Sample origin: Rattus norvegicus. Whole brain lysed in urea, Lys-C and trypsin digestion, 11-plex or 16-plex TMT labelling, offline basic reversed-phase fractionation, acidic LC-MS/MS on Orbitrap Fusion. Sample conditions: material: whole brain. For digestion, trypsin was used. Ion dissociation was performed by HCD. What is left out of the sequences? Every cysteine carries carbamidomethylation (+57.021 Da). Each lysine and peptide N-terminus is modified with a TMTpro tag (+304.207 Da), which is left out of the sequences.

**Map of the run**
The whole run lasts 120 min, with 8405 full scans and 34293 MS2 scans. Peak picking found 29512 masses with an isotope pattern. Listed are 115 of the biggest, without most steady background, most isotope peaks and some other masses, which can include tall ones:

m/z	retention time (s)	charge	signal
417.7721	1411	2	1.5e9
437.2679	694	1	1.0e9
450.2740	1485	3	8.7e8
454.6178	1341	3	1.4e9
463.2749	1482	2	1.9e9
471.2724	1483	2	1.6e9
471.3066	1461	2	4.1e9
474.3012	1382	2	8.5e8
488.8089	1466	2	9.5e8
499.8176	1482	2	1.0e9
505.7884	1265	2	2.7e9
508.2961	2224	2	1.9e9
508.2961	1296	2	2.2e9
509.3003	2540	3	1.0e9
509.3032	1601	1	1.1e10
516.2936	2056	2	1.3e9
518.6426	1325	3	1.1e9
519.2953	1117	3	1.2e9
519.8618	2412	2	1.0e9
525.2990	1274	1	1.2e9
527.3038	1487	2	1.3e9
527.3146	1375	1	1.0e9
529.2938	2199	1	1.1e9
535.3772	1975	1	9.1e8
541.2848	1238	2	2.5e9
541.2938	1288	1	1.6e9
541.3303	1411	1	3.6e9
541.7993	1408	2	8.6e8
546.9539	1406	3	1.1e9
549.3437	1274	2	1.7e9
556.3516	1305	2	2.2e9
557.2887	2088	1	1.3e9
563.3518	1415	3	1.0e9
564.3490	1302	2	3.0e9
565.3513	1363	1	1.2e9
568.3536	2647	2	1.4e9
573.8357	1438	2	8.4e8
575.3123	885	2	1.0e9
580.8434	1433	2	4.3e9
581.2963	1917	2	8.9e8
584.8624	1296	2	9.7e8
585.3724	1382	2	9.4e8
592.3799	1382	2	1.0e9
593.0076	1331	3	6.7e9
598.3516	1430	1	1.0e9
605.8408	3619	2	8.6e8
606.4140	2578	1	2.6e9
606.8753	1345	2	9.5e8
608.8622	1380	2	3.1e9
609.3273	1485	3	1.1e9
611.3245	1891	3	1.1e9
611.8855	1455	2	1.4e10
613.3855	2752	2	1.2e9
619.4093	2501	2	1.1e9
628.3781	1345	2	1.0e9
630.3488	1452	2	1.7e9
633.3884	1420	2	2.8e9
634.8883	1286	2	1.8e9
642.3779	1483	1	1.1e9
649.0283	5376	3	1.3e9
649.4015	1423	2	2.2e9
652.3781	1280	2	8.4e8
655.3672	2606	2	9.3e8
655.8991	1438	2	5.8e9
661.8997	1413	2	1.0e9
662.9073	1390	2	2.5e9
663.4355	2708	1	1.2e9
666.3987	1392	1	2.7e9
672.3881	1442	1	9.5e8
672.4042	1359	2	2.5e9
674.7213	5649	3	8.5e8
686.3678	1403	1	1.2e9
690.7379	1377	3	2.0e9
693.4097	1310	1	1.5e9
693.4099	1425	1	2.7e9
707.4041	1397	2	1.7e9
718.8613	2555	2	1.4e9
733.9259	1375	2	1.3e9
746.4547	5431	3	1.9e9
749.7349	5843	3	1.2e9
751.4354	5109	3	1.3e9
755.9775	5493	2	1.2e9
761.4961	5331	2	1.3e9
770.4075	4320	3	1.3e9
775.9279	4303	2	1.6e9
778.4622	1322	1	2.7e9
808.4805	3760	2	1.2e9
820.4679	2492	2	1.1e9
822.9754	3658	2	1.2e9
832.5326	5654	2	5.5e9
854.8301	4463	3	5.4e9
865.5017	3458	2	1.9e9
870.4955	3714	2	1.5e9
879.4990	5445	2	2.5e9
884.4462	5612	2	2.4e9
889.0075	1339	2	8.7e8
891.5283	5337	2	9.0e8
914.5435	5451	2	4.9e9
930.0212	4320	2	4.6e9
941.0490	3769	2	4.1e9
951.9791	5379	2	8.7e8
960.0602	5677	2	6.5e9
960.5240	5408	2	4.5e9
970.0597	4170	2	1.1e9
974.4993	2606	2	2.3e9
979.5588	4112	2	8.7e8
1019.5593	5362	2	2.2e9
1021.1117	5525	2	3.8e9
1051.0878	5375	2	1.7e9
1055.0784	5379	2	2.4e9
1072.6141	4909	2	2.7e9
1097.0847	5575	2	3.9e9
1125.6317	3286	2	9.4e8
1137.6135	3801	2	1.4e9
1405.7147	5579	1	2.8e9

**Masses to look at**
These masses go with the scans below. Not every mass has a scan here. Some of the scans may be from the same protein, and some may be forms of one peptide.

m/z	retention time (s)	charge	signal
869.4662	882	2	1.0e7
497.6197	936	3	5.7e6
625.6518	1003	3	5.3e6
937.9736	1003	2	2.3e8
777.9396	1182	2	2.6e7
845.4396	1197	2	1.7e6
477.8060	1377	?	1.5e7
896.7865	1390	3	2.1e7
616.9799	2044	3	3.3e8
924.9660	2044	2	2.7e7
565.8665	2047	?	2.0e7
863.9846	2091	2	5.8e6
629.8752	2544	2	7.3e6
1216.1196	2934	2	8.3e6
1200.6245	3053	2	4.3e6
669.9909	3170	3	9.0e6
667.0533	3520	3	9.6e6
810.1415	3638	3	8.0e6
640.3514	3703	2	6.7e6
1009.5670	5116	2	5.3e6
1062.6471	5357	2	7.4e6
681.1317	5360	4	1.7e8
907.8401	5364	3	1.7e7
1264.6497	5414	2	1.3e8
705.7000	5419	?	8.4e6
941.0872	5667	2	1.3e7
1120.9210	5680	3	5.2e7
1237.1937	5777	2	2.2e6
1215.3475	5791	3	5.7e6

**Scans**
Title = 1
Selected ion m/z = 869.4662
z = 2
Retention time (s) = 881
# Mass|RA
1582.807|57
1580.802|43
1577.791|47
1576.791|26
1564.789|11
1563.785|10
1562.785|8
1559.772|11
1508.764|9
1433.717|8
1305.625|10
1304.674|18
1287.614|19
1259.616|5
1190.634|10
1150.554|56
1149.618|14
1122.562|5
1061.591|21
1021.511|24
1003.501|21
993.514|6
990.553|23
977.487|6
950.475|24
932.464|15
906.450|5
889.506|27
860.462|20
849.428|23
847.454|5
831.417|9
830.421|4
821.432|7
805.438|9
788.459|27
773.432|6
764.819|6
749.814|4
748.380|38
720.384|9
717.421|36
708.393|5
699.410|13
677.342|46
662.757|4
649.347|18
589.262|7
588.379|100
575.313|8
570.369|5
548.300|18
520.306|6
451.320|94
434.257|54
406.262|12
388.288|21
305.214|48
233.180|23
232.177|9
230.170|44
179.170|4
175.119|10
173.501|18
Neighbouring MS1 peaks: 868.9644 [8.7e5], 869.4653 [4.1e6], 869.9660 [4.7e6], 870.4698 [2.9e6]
Ion assignments:
451.320 → y(1) +K
588.379 → y(2) +H
717.421 → y(3) +E
788.459 → y(4) +A
889.506 → y(5) +T
990.553 → y(6) +T
1061.591 → y(7) +A
1190.634 → y(8) +E
1304.674 → y(9) +N
434.257 → b(1) +E
548.300 → b(2) +N
677.342 → b(3) +E
748.380 → b(4) +A
849.428 → b(5) +T
950.475 → b(6) +T
1021.511 → b(7) +A
1150.554 → b(8) +E
1287.614 → b(9) +H
570.369 → y(2)-H2O
699.410 → y(3)-H2O
831.417 → b(5)-H2O
932.464 → b(6)-H2O
1003.501 → b(7)-H2O
406.262 → a(1)
520.306 → a(2)
649.347 → a(3)
720.384 → a(4)
821.432 → a(5)
993.514 → a(7)
1122.562 → a(8)
1259.616 → a(9)
860.462 → parent-H2O 2+
305.214 → whole tag
Ranked matches:
* ENEATTAEHK	very high, 99%

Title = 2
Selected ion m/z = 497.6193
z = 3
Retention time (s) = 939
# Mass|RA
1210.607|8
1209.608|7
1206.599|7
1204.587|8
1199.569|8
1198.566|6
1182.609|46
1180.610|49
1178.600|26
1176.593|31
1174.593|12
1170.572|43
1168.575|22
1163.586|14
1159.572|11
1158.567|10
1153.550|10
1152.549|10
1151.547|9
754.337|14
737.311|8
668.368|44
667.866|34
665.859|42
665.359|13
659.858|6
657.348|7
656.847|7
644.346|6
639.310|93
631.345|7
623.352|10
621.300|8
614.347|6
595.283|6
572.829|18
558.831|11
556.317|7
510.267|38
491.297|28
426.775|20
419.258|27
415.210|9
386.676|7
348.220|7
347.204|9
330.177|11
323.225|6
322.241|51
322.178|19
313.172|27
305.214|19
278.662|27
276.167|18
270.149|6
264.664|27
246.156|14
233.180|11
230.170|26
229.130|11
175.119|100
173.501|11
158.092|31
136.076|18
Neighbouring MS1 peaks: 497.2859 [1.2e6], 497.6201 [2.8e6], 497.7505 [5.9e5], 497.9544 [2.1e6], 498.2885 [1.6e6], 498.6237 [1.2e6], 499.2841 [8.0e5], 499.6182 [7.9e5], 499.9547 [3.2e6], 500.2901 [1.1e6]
Ion assignments:
175.119 → y(1) +R
246.156 → y(2) +A
347.204 → y(3) +T
510.267 → y(4) +Y
639.310 → y(5) +E
754.337 → y(6) +D
426.775 → b(2) 2+ +KD
491.297 → b(3) 2+ +E
572.829 → b(4) 2+ +Y
623.352 → b(5) 2+ +T
158.092 → y(1)-NH3
229.130 → y(2)-NH3
330.177 → y(3)-NH3
621.300 → y(5)-H2O
737.311 → y(6)-NH3
614.347 → b(5)-H2O 2+
136.076 → Imm-Y
305.214 → whole tag
Ranked matches:
* KDEYTAR	very high, 99%

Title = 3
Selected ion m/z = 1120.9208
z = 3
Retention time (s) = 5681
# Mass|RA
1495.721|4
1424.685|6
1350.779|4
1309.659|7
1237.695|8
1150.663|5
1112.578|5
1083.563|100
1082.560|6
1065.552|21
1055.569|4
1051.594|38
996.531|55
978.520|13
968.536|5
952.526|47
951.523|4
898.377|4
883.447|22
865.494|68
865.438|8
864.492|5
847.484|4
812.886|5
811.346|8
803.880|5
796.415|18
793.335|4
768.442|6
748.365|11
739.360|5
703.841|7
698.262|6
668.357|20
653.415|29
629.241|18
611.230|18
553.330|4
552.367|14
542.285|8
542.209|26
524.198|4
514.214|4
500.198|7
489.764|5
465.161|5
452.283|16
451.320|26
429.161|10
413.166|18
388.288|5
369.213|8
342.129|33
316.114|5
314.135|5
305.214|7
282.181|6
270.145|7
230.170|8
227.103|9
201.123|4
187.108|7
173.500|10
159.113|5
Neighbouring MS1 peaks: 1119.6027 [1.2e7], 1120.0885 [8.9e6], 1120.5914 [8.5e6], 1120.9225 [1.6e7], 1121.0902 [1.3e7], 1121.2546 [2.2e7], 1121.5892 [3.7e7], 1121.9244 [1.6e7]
Ion assignments:
451.320 → y(1) +K
552.367 → y(2) +T
653.415 → y(3) +T
768.442 → y(4) +D
865.494 → y(5) +P
952.526 → y(6) +S
1051.594 → y(7) +V
1150.663 → y(8) +V
1237.695 → y(9) +S
1350.779 → y(10) +L
452.283 → b(1) +F
553.330 → b(2) +T
668.357 → b(3) +D
796.415 → b(4) +Q
883.447 → b(5) +S
996.531 → b(6) +L
1083.563 → b(7) +S
1309.659 → b(9) +PE
1424.685 → b(10) +D
1495.721 → b(11) +A
847.484 → y(5)-H2O
1082.560 → y(18)-NH3 2+
865.438 → b(5)-H2O
978.520 → b(6)-H2O
1065.552 → b(7)-H2O
968.536 → a(6)
1055.569 → a(7)
159.113 → int SV-CO
187.108 → int SV
201.123 → int SL
227.103 → int PE
314.135 → int SPE
316.114 → int EDA
342.129 → int PED
413.166 → int PEDA
429.161 → int SPED
542.209 → int PEDAE
629.241 → int PEDAES
305.214 → whole tag
Ranked matches:
* FTDQSLSPEDAESLSVLSVVSPDTTK	very high, 99%

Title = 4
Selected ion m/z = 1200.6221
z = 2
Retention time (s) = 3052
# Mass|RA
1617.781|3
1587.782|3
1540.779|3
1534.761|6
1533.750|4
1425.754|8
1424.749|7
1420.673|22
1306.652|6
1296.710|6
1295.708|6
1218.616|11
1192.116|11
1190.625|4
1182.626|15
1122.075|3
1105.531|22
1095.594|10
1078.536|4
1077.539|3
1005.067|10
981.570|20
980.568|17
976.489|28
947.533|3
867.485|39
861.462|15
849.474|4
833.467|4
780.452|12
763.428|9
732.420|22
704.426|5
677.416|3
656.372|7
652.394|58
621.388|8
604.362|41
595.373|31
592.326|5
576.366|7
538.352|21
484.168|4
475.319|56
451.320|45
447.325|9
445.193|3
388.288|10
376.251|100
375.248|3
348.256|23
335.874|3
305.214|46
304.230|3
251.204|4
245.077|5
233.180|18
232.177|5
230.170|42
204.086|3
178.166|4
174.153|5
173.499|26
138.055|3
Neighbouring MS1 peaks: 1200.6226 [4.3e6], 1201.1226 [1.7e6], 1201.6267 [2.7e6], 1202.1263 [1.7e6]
Ion assignments:
451.320 → y(1) +K
538.352 → y(2) +S
595.373 → y(3) +G
652.394 → y(4) +G
780.452 → y(5) +Q
867.485 → y(6) +S
980.568 → y(7) +I
1095.594 → y(8) +D
1182.626 → y(9) +S
1295.708 → y(10) +L
1424.749 → y(11) +E
376.251 → b(1) +A
475.319 → b(2) +V
604.362 → b(3) +E
732.420 → b(4) +Q
861.462 → b(5) +E
976.489 → b(6) +D
1105.531 → b(7) +E
1218.616 → b(8) +L
1420.673 → b(10) +SD
1533.750 → b(11) +I
763.428 → y(5)-NH3
849.474 → y(6)-H2O
348.256 → a(1)
447.325 → a(2)
576.366 → a(3)
704.426 → a(4)
833.467 → a(5)
1077.539 → a(7)
1190.625 → a(8)
1192.116 → parent-NH3 2+
245.077 → int ED
445.193 → int DELS
305.214 → whole tag
981.570 → y(7) M+1
1078.536 → a(7) M+1
1296.710 → y(10) M+1
1425.754 → y(11) M+1
1534.761 → b(11) M+1
Ranked matches:
* AVEQEDELSDISQGGSK	very high, 99%

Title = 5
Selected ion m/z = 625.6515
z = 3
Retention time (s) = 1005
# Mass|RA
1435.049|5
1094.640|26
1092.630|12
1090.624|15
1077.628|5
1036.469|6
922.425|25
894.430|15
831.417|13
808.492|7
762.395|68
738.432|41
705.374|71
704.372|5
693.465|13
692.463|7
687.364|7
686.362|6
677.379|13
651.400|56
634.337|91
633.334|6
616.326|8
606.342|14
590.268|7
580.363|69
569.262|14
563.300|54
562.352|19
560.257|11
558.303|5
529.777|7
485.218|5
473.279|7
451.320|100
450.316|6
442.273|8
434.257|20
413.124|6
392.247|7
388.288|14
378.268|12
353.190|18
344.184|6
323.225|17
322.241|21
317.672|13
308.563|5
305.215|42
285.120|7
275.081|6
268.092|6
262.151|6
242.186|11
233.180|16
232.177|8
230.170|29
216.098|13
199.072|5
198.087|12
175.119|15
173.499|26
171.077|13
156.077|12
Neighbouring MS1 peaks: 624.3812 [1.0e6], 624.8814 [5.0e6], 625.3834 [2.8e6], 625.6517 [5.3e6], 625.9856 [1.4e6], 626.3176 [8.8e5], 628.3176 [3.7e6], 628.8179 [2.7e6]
Ion assignments:
451.320 → y(1) +K
580.363 → y(2) +E
651.400 → y(3) +A
738.432 → y(4) +S
434.257 → b(1) +E
563.300 → b(2) +E
634.337 → b(3) +A
705.374 → b(4) +A
762.395 → b(5) +G
922.425 → b(6) +C
1036.469 → b(7) +N
562.352 → y(2)-H2O
616.326 → b(3)-H2O
687.364 → b(4)-H2O
606.342 → a(3)
677.379 → a(4)
894.430 → a(6)
198.087 → int NT-H2O
216.098 → int NT
275.081 → int CN
305.215 → whole tag
Ranked matches:
* EEAAGCNTSAEK	very high, 99%

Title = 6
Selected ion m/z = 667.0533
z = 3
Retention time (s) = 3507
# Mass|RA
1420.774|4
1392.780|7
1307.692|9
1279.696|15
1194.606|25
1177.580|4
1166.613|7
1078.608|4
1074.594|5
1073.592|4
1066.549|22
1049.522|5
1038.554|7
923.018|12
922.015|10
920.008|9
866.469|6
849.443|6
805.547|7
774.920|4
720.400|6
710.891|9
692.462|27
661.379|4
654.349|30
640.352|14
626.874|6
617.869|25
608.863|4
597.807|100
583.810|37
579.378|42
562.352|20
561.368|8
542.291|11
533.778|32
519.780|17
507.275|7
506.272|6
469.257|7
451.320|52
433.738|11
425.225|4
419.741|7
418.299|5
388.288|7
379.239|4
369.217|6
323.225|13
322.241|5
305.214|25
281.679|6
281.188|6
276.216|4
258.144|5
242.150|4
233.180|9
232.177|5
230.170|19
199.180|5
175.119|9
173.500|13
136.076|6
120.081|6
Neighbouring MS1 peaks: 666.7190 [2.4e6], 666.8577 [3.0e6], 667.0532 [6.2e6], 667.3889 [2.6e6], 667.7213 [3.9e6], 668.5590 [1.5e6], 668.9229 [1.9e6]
Ion assignments:
451.320 → y(1) +K
579.378 → y(2) +Q
692.462 → y(3) +I
805.547 → y(4) +I
369.217 → b(3) 2+ +RFE
866.469 → b(4) +E
433.738 → b(4) 2+
469.257 → b(5) 2+ +A
1066.549 → b(6) +E
533.778 → b(6) 2+
1194.606 → b(7) +Q
597.807 → b(7) 2+
1307.692 → b(8) +I
654.349 → b(8) 2+
1420.774 → b(9) +I
710.891 → b(9) 2+
774.920 → b(10) 2+ +Q
561.368 → y(2)-H2O
562.352 → y(2)-NH3
281.679 → y(2)-NH3 2+
720.400 → b(3)-NH3
849.443 → b(4)-NH3
425.225 → b(4)-NH3 2+
1049.522 → b(6)-NH3
1177.580 → b(7)-NH3
1038.554 → a(6)
1166.613 → a(7)
1279.696 → a(8)
1392.780 → a(9)
661.379 → parent-NH3 3+
242.150 → int QI
120.081 → Imm-F
305.214 → whole tag
Ranked matches:
* RFEEAEQIIQK	very high, 99%

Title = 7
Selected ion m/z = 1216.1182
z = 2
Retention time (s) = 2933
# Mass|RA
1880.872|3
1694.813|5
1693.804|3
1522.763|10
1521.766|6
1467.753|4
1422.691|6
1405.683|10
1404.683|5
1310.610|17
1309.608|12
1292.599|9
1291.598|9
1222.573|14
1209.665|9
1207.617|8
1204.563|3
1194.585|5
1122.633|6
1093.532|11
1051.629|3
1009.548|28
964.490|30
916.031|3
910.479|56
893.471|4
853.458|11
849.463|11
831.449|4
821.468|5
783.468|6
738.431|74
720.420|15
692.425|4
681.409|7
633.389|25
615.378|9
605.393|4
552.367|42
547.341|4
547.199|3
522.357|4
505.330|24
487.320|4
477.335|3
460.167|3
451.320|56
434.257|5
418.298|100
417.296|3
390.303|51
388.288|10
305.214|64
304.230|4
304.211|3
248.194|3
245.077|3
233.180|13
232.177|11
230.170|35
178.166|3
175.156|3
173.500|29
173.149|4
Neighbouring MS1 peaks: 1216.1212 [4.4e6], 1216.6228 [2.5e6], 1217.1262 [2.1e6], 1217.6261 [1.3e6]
Ion assignments:
451.320 → y(1) +K
552.367 → y(2) +T
681.409 → y(3) +E
738.431 → y(4) +G
853.458 → y(5) +D
910.479 → y(6) +G
1009.548 → y(7) +V
1122.633 → y(8) +I
1209.665 → y(9) +S
1467.753 → y(11) +EE
418.298 → b(1) +I
505.330 → b(2) +S
633.389 → b(3) +Q
720.420 → b(4) +S
849.463 → b(5) +E
964.490 → b(6) +D
1093.532 → b(7) +E
1222.573 → b(8) +E
1309.608 → b(9) +S
1422.691 → b(10) +I
1521.766 → b(11) +V
1693.804 → b(13) +GD
487.320 → b(2)-H2O
615.378 → b(3)-H2O
831.449 → b(5)-H2O
1204.563 → b(8)-H2O
1291.598 → b(9)-H2O
1404.683 → b(10)-H2O
390.303 → a(1)
477.335 → a(2)
605.393 → a(3)
692.425 → a(4)
821.468 → a(5)
1194.585 → a(8)
1207.617 → parent-NH3 2+
245.077 → int ED
460.167 → int QSED
305.214 → whole tag
1292.599 → b(9)-H2O M+1
1310.610 → b(9) M+1
1522.763 → b(11) M+1
1694.813 → b(13) M+1
Ranked matches:
* ISQSEDEESIVGDGETK	very high, 99%

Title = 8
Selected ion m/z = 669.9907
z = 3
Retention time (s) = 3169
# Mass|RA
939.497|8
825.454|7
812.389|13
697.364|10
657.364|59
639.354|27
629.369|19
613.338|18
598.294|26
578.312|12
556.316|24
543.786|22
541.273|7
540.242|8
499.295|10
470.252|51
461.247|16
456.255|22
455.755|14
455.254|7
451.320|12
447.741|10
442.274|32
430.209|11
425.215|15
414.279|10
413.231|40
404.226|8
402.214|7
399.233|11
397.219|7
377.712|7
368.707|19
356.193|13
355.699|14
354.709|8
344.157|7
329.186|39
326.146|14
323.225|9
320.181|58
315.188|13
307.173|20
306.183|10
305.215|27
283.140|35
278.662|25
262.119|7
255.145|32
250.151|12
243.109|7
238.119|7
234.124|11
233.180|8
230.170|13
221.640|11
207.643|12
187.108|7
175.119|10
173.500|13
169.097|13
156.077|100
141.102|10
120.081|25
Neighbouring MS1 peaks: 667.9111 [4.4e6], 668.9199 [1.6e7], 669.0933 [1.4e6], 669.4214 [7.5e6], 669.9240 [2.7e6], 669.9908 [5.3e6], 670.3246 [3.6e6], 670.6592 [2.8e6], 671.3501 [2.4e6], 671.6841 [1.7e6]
Ion assignments: -
Ranked matches: not identified

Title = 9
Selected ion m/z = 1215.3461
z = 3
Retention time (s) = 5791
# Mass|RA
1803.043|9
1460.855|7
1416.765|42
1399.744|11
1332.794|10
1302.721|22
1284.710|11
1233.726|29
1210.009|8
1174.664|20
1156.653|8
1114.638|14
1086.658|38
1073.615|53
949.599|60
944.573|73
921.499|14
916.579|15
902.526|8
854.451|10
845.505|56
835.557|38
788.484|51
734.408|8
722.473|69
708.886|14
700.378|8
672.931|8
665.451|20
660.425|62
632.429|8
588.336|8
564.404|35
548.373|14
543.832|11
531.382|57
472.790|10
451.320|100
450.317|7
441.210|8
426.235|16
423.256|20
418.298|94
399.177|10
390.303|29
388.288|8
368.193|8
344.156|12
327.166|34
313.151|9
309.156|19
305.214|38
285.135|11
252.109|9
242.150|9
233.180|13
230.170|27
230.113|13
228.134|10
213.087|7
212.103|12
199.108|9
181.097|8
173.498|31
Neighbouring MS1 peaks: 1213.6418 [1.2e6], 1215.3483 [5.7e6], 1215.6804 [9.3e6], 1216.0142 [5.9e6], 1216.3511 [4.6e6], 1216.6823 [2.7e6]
Ion assignments:
451.320 → y(1) +K
564.404 → y(2) +L
665.451 → y(3) +T
722.473 → y(4) +G
835.557 → y(5) +L
949.599 → y(6) +N
1086.658 → y(7) +H
543.832 → y(7) 2+
1233.726 → y(8) +F
1332.794 → y(9) +V
1460.855 → y(10) +Q
1803.043 → y(14)
1114.638 → y(18) 2+
418.298 → b(1) +L
531.382 → b(2) +L
660.425 → b(3) +E
788.484 → b(4) +Q
845.505 → b(5) +G
944.573 → b(6) +V
1073.615 → b(7) +E
1174.664 → b(8) +T
1302.721 → b(9) +Q
1416.765 → b(10) +N
1156.653 → b(8)-H2O
1284.710 → b(9)-H2O
1399.744 → b(10)-NH3
390.303 → a(1)
632.429 → a(3)
916.579 → a(6)
181.097 → int PT-H2O
199.108 → int PT
212.103 → int NP
228.134 → int QV
230.113 → int TQ
242.150 → int LQ
252.109 → int HN
285.135 → int FH
309.156 → int PTQ-H2O
313.151 → int NPT
327.166 → int PTQ
344.156 → int TQN
399.177 → int FHN
426.235 → int PTQV
441.210 → int TQNP
305.214 → whole tag
Ranked matches:
* LLEQGVETQNPTQVGTALQVFHNLGTLK	very high, 99%

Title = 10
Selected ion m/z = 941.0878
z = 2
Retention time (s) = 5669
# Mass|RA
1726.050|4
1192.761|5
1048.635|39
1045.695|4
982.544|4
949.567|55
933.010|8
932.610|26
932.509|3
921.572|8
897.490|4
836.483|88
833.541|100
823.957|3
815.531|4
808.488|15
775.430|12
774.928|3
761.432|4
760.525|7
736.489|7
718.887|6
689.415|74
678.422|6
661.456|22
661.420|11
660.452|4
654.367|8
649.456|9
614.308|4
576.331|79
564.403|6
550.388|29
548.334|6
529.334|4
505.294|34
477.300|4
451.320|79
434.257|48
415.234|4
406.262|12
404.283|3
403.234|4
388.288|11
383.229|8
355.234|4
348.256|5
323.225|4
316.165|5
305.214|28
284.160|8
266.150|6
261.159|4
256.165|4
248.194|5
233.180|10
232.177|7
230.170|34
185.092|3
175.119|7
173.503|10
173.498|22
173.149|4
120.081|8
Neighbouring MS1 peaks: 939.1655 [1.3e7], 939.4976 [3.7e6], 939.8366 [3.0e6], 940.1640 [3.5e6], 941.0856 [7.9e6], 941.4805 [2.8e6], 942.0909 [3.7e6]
Ion assignments:
451.320 → y(1) +K
550.388 → y(2) +V
649.456 → y(3) +V
736.489 → y(4) +S
833.541 → y(5) +P
932.610 → y(6) +V
1045.695 → y(7) +I
1192.761 → y(8) +F
434.257 → b(1) +E
505.294 → b(2) +A
576.331 → b(3) +A
689.415 → b(4) +L
836.483 → b(5) +F
949.567 → b(6) +I
1048.635 → b(7) +V
815.531 → y(5)-H2O
406.262 → a(1)
477.300 → a(2)
548.334 → a(3)
661.420 → a(4)
808.488 → a(5)
921.572 → a(6)
185.092 → int PS
256.165 → int AAL
261.159 → int LF
266.150 → int VPS-H2O
284.160 → int VPS
383.229 → int VPSV
403.234 → int AALF
120.081 → Imm-F
305.214 → whole tag
Ranked matches:
* EAALFIVPSVVK	very high, 99%

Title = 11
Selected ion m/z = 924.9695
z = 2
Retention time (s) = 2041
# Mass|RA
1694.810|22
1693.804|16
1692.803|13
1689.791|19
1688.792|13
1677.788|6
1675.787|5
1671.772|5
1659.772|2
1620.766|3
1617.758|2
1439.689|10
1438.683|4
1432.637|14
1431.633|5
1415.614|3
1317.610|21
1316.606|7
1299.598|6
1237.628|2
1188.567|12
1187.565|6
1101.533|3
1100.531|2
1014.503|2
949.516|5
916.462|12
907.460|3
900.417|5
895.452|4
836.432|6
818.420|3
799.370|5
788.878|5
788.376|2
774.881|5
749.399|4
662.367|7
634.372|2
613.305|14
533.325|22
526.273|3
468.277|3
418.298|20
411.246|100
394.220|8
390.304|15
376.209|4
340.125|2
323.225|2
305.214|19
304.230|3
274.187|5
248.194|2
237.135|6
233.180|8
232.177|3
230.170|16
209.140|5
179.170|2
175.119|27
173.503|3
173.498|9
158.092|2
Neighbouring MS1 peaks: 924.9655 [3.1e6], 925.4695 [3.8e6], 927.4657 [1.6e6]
Ion assignments:
175.119 → y(1) +R
274.187 → y(2) +V
411.246 → y(3) +H
526.273 → y(4) +D
613.305 → y(5) +S
799.370 → y(7) +GE
900.417 → y(8) +T
1100.531 → y(10) +SL
1187.565 → y(11) +S
1316.606 → y(12) +E
1431.633 → y(13) +D
418.298 → b(1) +I
533.325 → b(2) +D
662.367 → b(3) +E
749.399 → b(4) +S
836.432 → b(5) +S
949.516 → b(6) +L
1438.683 → b(11)
788.376 → b(12) 2+ +H
158.092 → y(1)-NH3
394.220 → y(3)-NH3
818.420 → b(5)-H2O
390.304 → a(1)
634.372 → a(3)
209.140 → int HV-CO
237.135 → int HV
340.125 → int SDH
305.214 → whole tag
Ranked matches:
* IDESSLTGESDHVR	very high, 99%

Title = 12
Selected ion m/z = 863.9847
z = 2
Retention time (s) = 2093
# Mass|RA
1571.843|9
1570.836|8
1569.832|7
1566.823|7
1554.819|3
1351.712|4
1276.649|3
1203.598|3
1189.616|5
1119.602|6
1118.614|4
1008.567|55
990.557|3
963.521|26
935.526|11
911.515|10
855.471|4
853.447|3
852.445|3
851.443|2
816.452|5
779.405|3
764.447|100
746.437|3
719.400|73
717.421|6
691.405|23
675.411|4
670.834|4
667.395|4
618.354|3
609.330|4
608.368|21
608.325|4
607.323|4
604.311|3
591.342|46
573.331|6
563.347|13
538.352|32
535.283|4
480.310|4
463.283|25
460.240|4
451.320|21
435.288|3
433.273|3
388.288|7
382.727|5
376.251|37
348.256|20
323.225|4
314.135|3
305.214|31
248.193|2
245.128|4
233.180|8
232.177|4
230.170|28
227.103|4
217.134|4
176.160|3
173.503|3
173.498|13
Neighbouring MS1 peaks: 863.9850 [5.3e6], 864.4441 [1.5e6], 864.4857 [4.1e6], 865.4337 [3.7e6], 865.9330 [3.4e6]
Ion assignments:
451.320 → y(1) +K
538.352 → y(2) +S
667.395 → y(3) +E
764.447 → y(4) +P
911.515 → y(5) +F
1008.567 → y(6) +P
1351.712 → y(9) +SQQ
376.251 → b(1) +A
463.283 → b(2) +S
591.342 → b(3) +Q
719.400 → b(4) +Q
816.452 → b(5) +P
963.521 → b(6) +F
1189.616 → b(8) +PE
1276.649 → b(9) +S
746.437 → y(4)-H2O
990.557 → y(6)-H2O
1118.614 → y(7)-H2O
1119.602 → y(7)-NH3
573.331 → b(3)-H2O
348.256 → a(1)
435.288 → a(2)
563.347 → a(3)
691.405 → a(4)
935.526 → a(6)
855.471 → parent-NH3 2+
217.134 → int PF-CO
227.103 → int PE
245.128 → int PF
314.135 → int PES
305.214 → whole tag
Ranked matches:
* ASQQPFPESK	very high, 99%

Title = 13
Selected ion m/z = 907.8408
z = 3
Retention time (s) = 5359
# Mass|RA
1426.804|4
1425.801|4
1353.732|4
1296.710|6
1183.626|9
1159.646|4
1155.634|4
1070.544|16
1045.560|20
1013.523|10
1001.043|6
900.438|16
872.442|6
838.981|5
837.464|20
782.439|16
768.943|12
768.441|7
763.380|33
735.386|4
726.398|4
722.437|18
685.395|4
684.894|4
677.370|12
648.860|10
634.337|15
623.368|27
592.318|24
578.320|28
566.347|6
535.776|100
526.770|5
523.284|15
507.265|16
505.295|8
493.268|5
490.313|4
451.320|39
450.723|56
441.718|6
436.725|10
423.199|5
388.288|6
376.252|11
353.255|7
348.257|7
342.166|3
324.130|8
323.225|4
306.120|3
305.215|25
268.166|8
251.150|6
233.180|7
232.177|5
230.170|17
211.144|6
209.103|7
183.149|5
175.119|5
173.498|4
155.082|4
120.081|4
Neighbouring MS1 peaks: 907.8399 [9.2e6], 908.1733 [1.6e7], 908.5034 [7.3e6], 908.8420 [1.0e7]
Ion assignments:
451.320 → y(1) +K
566.347 → y(2) +D
623.368 → y(3) +G
722.437 → y(4) +V
837.464 → y(5) +D
1045.560 → y(7) +HA
523.284 → y(7) 2+
684.894 → y(10) 2+ +PLI
1425.801 → y(11) +G
376.252 → b(1) +A
505.295 → b(2) +E
634.337 → b(3) +E
763.380 → b(4) +E
900.438 → b(5) +H
450.723 → b(5) 2+
1013.523 → b(6) +L
507.265 → b(6) 2+
1070.544 → b(7) +G
535.776 → b(7) 2+
1183.626 → b(8) +I
592.318 → b(8) 2+
1296.710 → b(9) +L
648.860 → b(9) 2+
1353.732 → b(10) +G
677.370 → b(10) 2+
782.439 → b(12) 2+ +PL
838.981 → b(13) 2+ +I
441.718 → b(5)-H2O 2+
526.770 → b(7)-H2O 2+
348.257 → a(1)
735.386 → a(4)
872.442 → a(5)
1155.634 → a(8)
155.082 → int GP
183.149 → int PL-CO
209.103 → int HA
211.144 → int PL
251.150 → int HL
268.166 → int LGP
324.130 → int HAD
423.199 → int HADV
305.215 → whole tag
685.395 → y(10) 2+ M+1
1426.804 → y(11) M+1
Ranked matches:
* AEEEHLGILGPLIHADVGDK	very high, 99%

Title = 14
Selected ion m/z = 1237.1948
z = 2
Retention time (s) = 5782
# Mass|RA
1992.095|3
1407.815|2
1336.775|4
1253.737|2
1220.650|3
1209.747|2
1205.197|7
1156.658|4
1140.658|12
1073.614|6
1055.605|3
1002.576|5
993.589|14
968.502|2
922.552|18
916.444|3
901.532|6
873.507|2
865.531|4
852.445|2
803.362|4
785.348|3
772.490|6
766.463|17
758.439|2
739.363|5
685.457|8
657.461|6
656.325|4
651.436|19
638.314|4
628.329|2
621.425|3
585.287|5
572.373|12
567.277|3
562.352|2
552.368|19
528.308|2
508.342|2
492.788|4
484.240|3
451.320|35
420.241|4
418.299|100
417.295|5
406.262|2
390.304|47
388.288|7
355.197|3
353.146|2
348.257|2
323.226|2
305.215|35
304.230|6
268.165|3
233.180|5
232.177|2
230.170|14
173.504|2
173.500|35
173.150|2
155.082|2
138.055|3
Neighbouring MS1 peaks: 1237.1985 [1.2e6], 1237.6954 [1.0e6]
Ion assignments:
451.320 → y(1) +K
552.368 → y(2) +T
651.436 → y(3) +V
766.463 → y(4) +D
865.531 → y(5) +V
922.552 → y(6) +G
993.589 → y(7) +A
1140.658 → y(8) +F
1253.737 → y(9) +I
418.299 → b(1) +L
572.373 → b(3) +PG
685.457 → b(4) +I
772.490 → b(5) +S
901.532 → b(6) +E
1002.576 → b(7) +T
1073.614 → b(8) +A
1220.650 → b(9) +M[Oxidation]
1336.775 → y(10)-CH4SO
1407.815 → y(11)-CH4SO
1992.095 → y(17)-CH4SO
1055.605 → b(8)-H2O
1156.658 → b(9)-CH4SO
390.304 → a(1)
657.461 → a(4)
1205.197 → parent-CH4SO 2+
155.082 → int PG
268.165 → int PGI
355.197 → int PGIS
484.240 → int PGISE
585.287 → int PGISET
305.215 → whole tag
Ranked matches:
* LPGISETAM[Oxidation]IFAGVDVTK	very high, 99%

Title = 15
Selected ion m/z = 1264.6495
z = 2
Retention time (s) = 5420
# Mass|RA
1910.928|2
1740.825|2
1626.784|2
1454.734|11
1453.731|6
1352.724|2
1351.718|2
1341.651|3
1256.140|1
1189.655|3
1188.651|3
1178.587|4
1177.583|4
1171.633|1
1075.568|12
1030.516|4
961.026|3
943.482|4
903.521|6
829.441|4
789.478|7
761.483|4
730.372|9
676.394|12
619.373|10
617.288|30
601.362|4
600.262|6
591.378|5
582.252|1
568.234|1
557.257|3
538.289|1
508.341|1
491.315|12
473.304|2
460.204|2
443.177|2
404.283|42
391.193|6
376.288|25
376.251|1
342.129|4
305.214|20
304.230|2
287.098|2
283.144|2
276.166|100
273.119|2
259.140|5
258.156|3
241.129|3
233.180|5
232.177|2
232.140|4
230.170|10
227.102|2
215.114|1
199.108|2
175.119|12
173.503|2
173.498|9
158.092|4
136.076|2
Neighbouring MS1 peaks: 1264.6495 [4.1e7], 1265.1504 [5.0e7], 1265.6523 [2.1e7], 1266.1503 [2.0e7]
Ion assignments:
175.119 → y(1) +R
276.166 → y(2) +T
391.193 → y(3) +D
617.288 → y(5) +PE
730.372 → y(6) +L
829.441 → y(7) +V
943.482 → y(8) +N
1030.516 → y(9) +S
1177.583 → y(10) +F
1453.731 → y(12) +LY
404.283 → b(1) +V
491.315 → b(2) +S
619.373 → b(3) +Q
676.394 → b(4) +G
789.478 → b(5) +L
903.521 → b(6) +N
1075.568 → b(8) +GD
1188.651 → b(9) +L
1351.718 → b(10) +Y
158.092 → y(1)-NH3
258.156 → y(2)-H2O
259.140 → y(2)-NH3
600.262 → y(5)-NH3
473.304 → b(2)-H2O
601.362 → b(3)-H2O
1171.633 → b(9)-NH3
376.288 → a(1)
591.378 → a(3)
761.483 → a(5)
1256.140 → parent-NH3 2+
199.108 → int PE-CO
227.102 → int PE
273.119 → int SQG
287.098 → int NGD
342.129 → int PED
443.177 → int PEDT
136.076 → Imm-Y
305.214 → whole tag
1178.587 → y(10) M+1
1189.655 → b(9) M+1
1352.724 → b(10) M+1
1454.734 → y(12) M+1
Ranked matches:
* VSQGLNGDLYFSNVLPEDTR	very high, 99%

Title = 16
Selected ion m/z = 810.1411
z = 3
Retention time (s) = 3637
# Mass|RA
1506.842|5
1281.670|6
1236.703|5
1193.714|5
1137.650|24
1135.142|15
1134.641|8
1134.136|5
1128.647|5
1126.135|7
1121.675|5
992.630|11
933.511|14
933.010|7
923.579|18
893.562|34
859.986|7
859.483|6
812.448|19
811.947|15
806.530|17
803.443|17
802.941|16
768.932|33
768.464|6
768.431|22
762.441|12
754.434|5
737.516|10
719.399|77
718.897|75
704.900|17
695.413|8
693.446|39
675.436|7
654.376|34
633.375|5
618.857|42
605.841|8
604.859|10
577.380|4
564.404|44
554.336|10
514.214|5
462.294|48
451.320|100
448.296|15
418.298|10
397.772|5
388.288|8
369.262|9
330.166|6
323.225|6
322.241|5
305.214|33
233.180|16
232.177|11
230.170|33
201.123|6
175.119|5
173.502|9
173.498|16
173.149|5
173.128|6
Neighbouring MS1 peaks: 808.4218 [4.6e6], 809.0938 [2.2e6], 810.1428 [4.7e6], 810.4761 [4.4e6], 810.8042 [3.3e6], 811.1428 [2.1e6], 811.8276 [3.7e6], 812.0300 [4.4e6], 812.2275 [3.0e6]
Ion assignments:
451.320 → y(1) +K
737.516 → b(1) +K
369.262 → b(1) 2+
397.772 → b(2) 2+ +G
923.579 → b(3) +E
462.294 → b(3) 2+
305.214 → whole tag
Ranked matches:
* KGEPGVHGAPGPMGPK	low, 45%
* SYPHLRRVFQEFIK	very low, 15%
* none of these	low, 40%
More than one sequence is compatible with the scan.

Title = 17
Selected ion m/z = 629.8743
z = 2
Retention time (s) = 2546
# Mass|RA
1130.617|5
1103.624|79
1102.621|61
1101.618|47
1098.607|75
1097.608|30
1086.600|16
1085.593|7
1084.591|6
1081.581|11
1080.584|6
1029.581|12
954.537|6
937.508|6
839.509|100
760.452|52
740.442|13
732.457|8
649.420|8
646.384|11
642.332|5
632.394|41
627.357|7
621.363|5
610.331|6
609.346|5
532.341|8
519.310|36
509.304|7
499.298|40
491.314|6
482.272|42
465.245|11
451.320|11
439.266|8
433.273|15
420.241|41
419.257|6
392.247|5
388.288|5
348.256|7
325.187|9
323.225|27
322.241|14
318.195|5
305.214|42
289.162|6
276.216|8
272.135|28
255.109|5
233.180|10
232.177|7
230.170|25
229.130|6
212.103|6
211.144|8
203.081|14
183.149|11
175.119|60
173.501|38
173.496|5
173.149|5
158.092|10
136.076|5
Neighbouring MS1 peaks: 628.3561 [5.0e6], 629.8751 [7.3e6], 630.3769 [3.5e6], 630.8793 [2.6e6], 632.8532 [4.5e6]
Ion assignments:
175.119 → y(1) +R
289.162 → y(2) +N
499.298 → y(4) +PL
627.357 → y(5) +Q
740.442 → y(6) +L
839.509 → y(7) +V
420.241 → b(1) +D
519.310 → b(2) +V
632.394 → b(3) +L
760.452 → b(4) +Q
158.092 → y(1)-NH3
272.135 → y(2)-NH3
482.272 → y(4)-NH3
610.331 → y(5)-NH3
392.247 → a(1)
491.314 → a(2)
732.457 → a(4)
621.363 → parent-NH3 2+
183.149 → int PL-CO
211.144 → int PL
325.187 → int PLN
305.214 → whole tag
Ranked matches:
* DVLQPLNR	very high, 99%

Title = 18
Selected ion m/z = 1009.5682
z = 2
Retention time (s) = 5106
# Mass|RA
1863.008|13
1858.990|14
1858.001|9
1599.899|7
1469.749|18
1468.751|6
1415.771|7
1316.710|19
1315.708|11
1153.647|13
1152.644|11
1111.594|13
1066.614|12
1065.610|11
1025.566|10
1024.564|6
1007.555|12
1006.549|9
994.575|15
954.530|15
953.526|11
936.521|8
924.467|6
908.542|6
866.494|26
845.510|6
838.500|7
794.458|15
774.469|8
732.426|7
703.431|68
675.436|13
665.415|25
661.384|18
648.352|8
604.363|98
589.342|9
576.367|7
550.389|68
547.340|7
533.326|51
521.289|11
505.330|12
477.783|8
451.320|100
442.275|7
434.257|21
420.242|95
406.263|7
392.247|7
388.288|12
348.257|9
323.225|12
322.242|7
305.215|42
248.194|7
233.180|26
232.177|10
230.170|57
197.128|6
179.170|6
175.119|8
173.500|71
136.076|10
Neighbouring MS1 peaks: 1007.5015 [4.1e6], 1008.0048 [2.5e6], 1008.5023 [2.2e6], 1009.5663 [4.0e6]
Ion assignments:
451.320 → y(1) +K
550.389 → y(2) +V
665.415 → y(3) +D
794.458 → y(4) +E
994.575 → y(6) +SL
1065.610 → y(7) +A
1152.644 → y(8) +S
1315.708 → y(9) +Y
420.242 → b(1) +D
533.326 → b(2) +L
604.363 → b(3) +A
703.431 → b(4) +V
866.494 → b(5) +Y
953.526 → b(6) +S
1024.564 → b(7) +A
1111.594 → b(8) +S
1468.751 → b(11) +LED
1006.549 → b(7)-H2O
392.247 → a(1)
505.330 → a(2)
576.367 → a(3)
675.436 → a(4)
838.500 → a(5)
136.076 → Imm-Y
305.215 → whole tag
1066.614 → y(7) M+1
1153.647 → y(8) M+1
Ranked matches:
* DLAVYSASLEDVK	very high, 99%

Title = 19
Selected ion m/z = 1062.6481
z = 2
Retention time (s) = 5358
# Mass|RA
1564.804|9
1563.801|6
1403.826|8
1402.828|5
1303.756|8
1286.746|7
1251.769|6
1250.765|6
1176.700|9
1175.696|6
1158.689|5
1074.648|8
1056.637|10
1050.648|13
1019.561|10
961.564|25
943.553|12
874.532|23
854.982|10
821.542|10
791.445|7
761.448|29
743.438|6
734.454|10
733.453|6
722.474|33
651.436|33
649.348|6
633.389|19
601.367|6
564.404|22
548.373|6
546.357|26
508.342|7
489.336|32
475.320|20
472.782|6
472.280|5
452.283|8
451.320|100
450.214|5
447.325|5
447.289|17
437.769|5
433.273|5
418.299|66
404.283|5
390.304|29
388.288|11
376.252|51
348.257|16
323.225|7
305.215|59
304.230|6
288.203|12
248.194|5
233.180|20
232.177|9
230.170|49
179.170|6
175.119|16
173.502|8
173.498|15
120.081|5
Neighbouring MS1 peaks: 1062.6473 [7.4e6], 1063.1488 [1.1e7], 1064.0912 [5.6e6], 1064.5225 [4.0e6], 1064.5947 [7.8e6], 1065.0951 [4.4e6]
Ion assignments:
451.320 → y(1) +K
564.404 → y(2) +I
651.436 → y(3) +S
722.474 → y(4) +A
821.542 → y(5) +V
1050.648 → y(7) +TQ
1250.765 → y(9) +SI
418.299 → b(1) +L
489.336 → b(2) +A
546.357 → b(3) +G
633.389 → b(4) +S
761.448 → b(5) +Q
874.532 → b(6) +L
961.564 → b(7) +S
1074.648 → b(8) +I
1175.696 → b(9) +T
1303.756 → b(10) +Q
1402.828 → b(11) +V
743.438 → b(5)-H2O
943.553 → b(7)-H2O
1056.637 → b(8)-H2O
390.304 → a(1)
733.453 → a(5)
305.215 → whole tag
1176.700 → b(9) M+1
1251.769 → y(9) M+1
1403.826 → b(11) M+1
Ranked matches:
* LAGSQLSITQVASIK	very high, 99%

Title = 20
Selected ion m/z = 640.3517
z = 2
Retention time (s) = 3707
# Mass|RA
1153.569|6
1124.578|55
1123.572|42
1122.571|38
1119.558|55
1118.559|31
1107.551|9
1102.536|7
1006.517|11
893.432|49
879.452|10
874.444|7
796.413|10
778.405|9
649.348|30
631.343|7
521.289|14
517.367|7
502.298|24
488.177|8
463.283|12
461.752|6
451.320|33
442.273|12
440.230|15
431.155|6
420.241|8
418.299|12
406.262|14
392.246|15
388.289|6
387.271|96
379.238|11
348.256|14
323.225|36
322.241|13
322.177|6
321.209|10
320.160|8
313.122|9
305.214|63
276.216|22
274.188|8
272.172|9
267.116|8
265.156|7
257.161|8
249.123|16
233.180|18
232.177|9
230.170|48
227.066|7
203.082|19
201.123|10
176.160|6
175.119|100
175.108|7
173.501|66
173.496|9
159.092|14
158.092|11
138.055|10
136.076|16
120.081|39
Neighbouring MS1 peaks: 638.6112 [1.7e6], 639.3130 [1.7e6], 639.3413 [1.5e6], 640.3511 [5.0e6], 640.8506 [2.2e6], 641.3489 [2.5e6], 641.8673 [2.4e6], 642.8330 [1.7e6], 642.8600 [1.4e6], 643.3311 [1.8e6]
Ion assignments:
175.119 → y(1) +R
274.188 → y(2) +V
387.271 → y(3) +L
502.298 → y(4) +D
631.343 → y(5) +E
874.444 → y(7) +GW
406.262 → b(1) +T
463.283 → b(2) +G
778.405 → b(4) +WE
893.432 → b(5) +D
1006.517 → b(6) +L
158.092 → y(1)-NH3
257.161 → y(2)-NH3
431.155 → int WED
488.177 → int GWED
159.092 → Imm-W
305.214 → whole tag
Ranked matches:
* TGWEDLVR	very high, 99%

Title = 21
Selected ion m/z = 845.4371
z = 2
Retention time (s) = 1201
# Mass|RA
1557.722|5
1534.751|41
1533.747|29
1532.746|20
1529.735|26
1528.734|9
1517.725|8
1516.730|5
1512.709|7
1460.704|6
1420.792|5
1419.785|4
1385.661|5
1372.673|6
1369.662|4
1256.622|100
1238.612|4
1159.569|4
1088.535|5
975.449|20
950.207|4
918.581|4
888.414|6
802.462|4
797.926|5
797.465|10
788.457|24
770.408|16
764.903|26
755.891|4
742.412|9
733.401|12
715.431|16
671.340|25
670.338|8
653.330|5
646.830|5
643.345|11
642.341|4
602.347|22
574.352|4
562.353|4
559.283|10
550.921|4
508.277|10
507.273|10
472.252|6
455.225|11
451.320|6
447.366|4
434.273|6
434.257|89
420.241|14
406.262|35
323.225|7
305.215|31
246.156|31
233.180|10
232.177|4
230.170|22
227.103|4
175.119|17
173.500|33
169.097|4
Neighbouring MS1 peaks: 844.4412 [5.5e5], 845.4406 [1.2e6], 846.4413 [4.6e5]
Ion assignments:
175.119 → y(1) +R
246.156 → y(2) +A
472.252 → y(4) +PE
559.283 → y(5) +S
888.414 → y(8) +SQN
975.449 → y(9) +S
1088.535 → y(10) +I
1159.569 → y(11) +A
1256.622 → y(12) +P
434.257 → b(1) +E
602.347 → b(3) +PA
715.431 → b(4) +I
802.462 → b(5) +S
455.225 → y(4)-NH3
1238.612 → y(12)-H2O
406.262 → a(1)
574.352 → a(3)
169.097 → int PA
227.103 → int PE
305.215 → whole tag
Ranked matches:
* EPAISSQNSPEAR	very high, 99%

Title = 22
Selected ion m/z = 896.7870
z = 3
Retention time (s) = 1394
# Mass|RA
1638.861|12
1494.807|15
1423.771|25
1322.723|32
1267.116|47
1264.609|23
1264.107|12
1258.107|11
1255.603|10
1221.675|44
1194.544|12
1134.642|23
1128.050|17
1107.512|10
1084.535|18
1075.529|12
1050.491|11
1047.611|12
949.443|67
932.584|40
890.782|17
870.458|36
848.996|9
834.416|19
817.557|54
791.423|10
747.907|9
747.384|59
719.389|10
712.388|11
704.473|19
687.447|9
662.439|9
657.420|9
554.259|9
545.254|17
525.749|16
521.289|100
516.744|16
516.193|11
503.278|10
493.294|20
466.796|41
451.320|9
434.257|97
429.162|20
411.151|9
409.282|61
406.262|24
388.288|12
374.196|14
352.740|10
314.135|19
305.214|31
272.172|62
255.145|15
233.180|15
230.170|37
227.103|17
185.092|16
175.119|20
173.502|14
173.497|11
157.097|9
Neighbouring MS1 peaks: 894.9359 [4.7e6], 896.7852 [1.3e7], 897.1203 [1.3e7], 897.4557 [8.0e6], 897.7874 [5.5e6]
Ion assignments:
175.119 → y(1) +R
272.172 → y(2) +P
704.473 → y(3) +K
352.740 → y(3) 2+
817.557 → y(4) +I
409.282 → y(4) 2+
932.584 → y(5) +D
466.796 → y(5) 2+
1047.611 → y(6) +D
1134.642 → y(7) +S
1221.675 → y(8) +S
1322.723 → y(9) +T
1423.771 → y(10) +T
712.388 → y(10) 2+
1494.807 → y(11) +A
747.907 → y(11) 2+
791.423 → y(12) 2+ +S
1638.861 → y(13) +G
870.458 → y(14) 2+ +T
1084.535 → y(18) 2+
1128.050 → y(19) 2+ +S
434.257 → b(1) +E
521.289 → b(2) +S
747.384 → b(4) +PE
834.416 → b(5) +S
949.443 → b(6) +D
1050.491 → b(7) +T
1107.512 → b(8) +G
1194.544 → b(9) +S
255.145 → y(2)-NH3
687.447 → y(3)-NH3
1075.529 → y(18)-H2O 2+
503.278 → b(2)-H2O
406.262 → a(1)
493.294 → a(2)
719.389 → a(4)
890.782 → parent-H2O 3+
157.097 → int SP-CO
185.092 → int SP
227.103 → int PE
314.135 → int SPE
429.162 → int PESD
305.214 → whole tag
Ranked matches:
* ESPESDTGSATTSSDDIKPR	very high, 99%

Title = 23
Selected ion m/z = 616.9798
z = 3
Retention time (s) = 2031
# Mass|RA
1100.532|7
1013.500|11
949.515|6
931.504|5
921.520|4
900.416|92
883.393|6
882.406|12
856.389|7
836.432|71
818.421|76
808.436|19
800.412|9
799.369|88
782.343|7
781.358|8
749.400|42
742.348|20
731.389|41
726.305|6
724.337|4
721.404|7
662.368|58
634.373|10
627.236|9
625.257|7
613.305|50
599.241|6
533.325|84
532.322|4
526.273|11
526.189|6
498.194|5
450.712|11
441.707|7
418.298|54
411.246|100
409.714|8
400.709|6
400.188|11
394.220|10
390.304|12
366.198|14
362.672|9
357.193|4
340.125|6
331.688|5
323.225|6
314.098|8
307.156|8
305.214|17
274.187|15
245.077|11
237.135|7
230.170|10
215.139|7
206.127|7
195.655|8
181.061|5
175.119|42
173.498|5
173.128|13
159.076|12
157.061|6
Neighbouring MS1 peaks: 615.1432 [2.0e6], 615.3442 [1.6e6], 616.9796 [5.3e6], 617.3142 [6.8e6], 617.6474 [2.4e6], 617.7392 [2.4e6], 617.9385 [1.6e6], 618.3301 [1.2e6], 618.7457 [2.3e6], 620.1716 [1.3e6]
Same neutral mass as scan 11, in a different charge state and at about the same time. The peaks in common include scan 11's y(1), y(2), y(3), y(4), y(5), y(7), y(8) and y(10).
Ion assignments:
175.119 → y(1) +R
274.187 → y(2) +V
411.246 → y(3) +H
206.127 → y(3) 2+
526.273 → y(4) +D
613.305 → y(5) +S
307.156 → y(5) 2+
742.348 → y(6) +E
799.369 → y(7) +G
400.188 → y(7) 2+
900.416 → y(8) +T
450.712 → y(8) 2+
1013.500 → y(9) +L
1100.532 → y(10) +S
418.298 → b(1) +I
533.325 → b(2) +D
662.368 → b(3) +E
749.400 → b(4) +S
836.432 → b(5) +S
949.515 → b(6) +L
394.220 → y(3)-NH3
724.337 → y(6)-H2O
362.672 → y(6)-H2O 2+
781.358 → y(7)-H2O
782.343 → y(7)-NH3
882.406 → y(8)-H2O
883.393 → y(8)-NH3
441.707 → y(8)-H2O 2+
731.389 → b(4)-H2O
818.421 → b(5)-H2O
931.504 → b(6)-H2O
390.304 → a(1)
634.373 → a(3)
721.404 → a(4)
808.436 → a(5)
921.520 → a(6)
159.076 → int TG
215.139 → int LT
237.135 → int HV
245.077 → int DE
340.125 → int SDH
305.214 → whole tag
Ranked matches:
* IDESSLTGESDHVR	very high, 99%

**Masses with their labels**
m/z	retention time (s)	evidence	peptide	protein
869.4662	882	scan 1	ENEATTAEHK	Btbd8
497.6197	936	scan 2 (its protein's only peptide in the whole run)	KDEYTAR	Gss (rests on one peptide)
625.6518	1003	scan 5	EEAAGCNTSAEK	Map1a
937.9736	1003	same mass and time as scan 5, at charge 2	EEAAGCNTSAEK	Map1a
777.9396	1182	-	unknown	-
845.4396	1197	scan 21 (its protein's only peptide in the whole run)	EPAISSQNSPEAR	Tcea1 (rests on one peptide)
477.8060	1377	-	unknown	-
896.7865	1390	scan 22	ESPESDTGSATTSSDDIKPR	Btbd8
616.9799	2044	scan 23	IDESSLTGESDHVR	Atp2b3
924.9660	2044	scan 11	IDESSLTGESDHVR	Atp2b3
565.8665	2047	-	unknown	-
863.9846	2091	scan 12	ASQQPFPESK	Btbd8
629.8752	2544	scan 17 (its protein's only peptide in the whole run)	DVLQPLNR	Sh3bp1 (rests on one peptide)
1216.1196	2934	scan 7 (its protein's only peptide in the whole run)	ISQSEDEESIVGDGETK	Snn (rests on one peptide)
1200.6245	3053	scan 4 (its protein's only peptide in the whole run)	AVEQEDELSDISQGGSK	Spag9 (rests on one peptide)
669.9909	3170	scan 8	unknown	-
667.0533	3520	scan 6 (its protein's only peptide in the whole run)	RFEEAEQIIQK	Slc22a4 (rests on one peptide)
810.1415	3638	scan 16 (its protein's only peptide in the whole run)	KGEPGVHGAPGPMGPK (only a guess)	Col15a1, if the peptide is right (rests on one peptide)
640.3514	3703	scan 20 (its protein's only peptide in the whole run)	TGWEDLVR	Ncoa1 (rests on one peptide)
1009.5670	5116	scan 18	DLAVYSASLEDVK	Tsc2
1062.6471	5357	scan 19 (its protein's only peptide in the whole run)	LAGSQLSITQVASIK	Rasal2 (rests on one peptide)
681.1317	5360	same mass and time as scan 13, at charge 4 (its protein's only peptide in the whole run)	AEEEHLGILGPLIHADVGDK	Ceruloplasmin (A0A8I6A708) (rests on one peptide)
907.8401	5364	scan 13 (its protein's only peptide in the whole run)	AEEEHLGILGPLIHADVGDK	Ceruloplasmin (A0A8I6A708) (rests on one peptide)
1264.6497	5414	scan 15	VSQGLNGDLYFSNVLPEDTR	Nrcam
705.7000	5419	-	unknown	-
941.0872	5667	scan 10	EAALFIVPSVVK	Krit1
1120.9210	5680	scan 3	FTDQSLSPEDAESLSVLSVVSPDTTK	Map1a
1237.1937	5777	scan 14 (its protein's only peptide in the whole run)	LPGISETAM[Oxidation]IFAGVDVTK	Sdha (rests on one peptide)
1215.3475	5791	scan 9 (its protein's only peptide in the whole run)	LLEQGVETQNPTQVGTALQVFHNLGTLK	Cog5 (rests on one peptide)

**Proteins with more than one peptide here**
- Scans 1, 12 and 22: 3 peptides of BTB/POZ domain-containing protein 8 (Btbd8, D4A0X3). These scans cover residues 1204-1223, 1448-1457 and 1501-1510 of its 1749 residues.
- Scans 3 and 5: 2 peptides of Microtubule-associated protein 1A (Map1a, P34926). These scans cover residues 1128-1153 and 1970-1981 of its 2774 residues.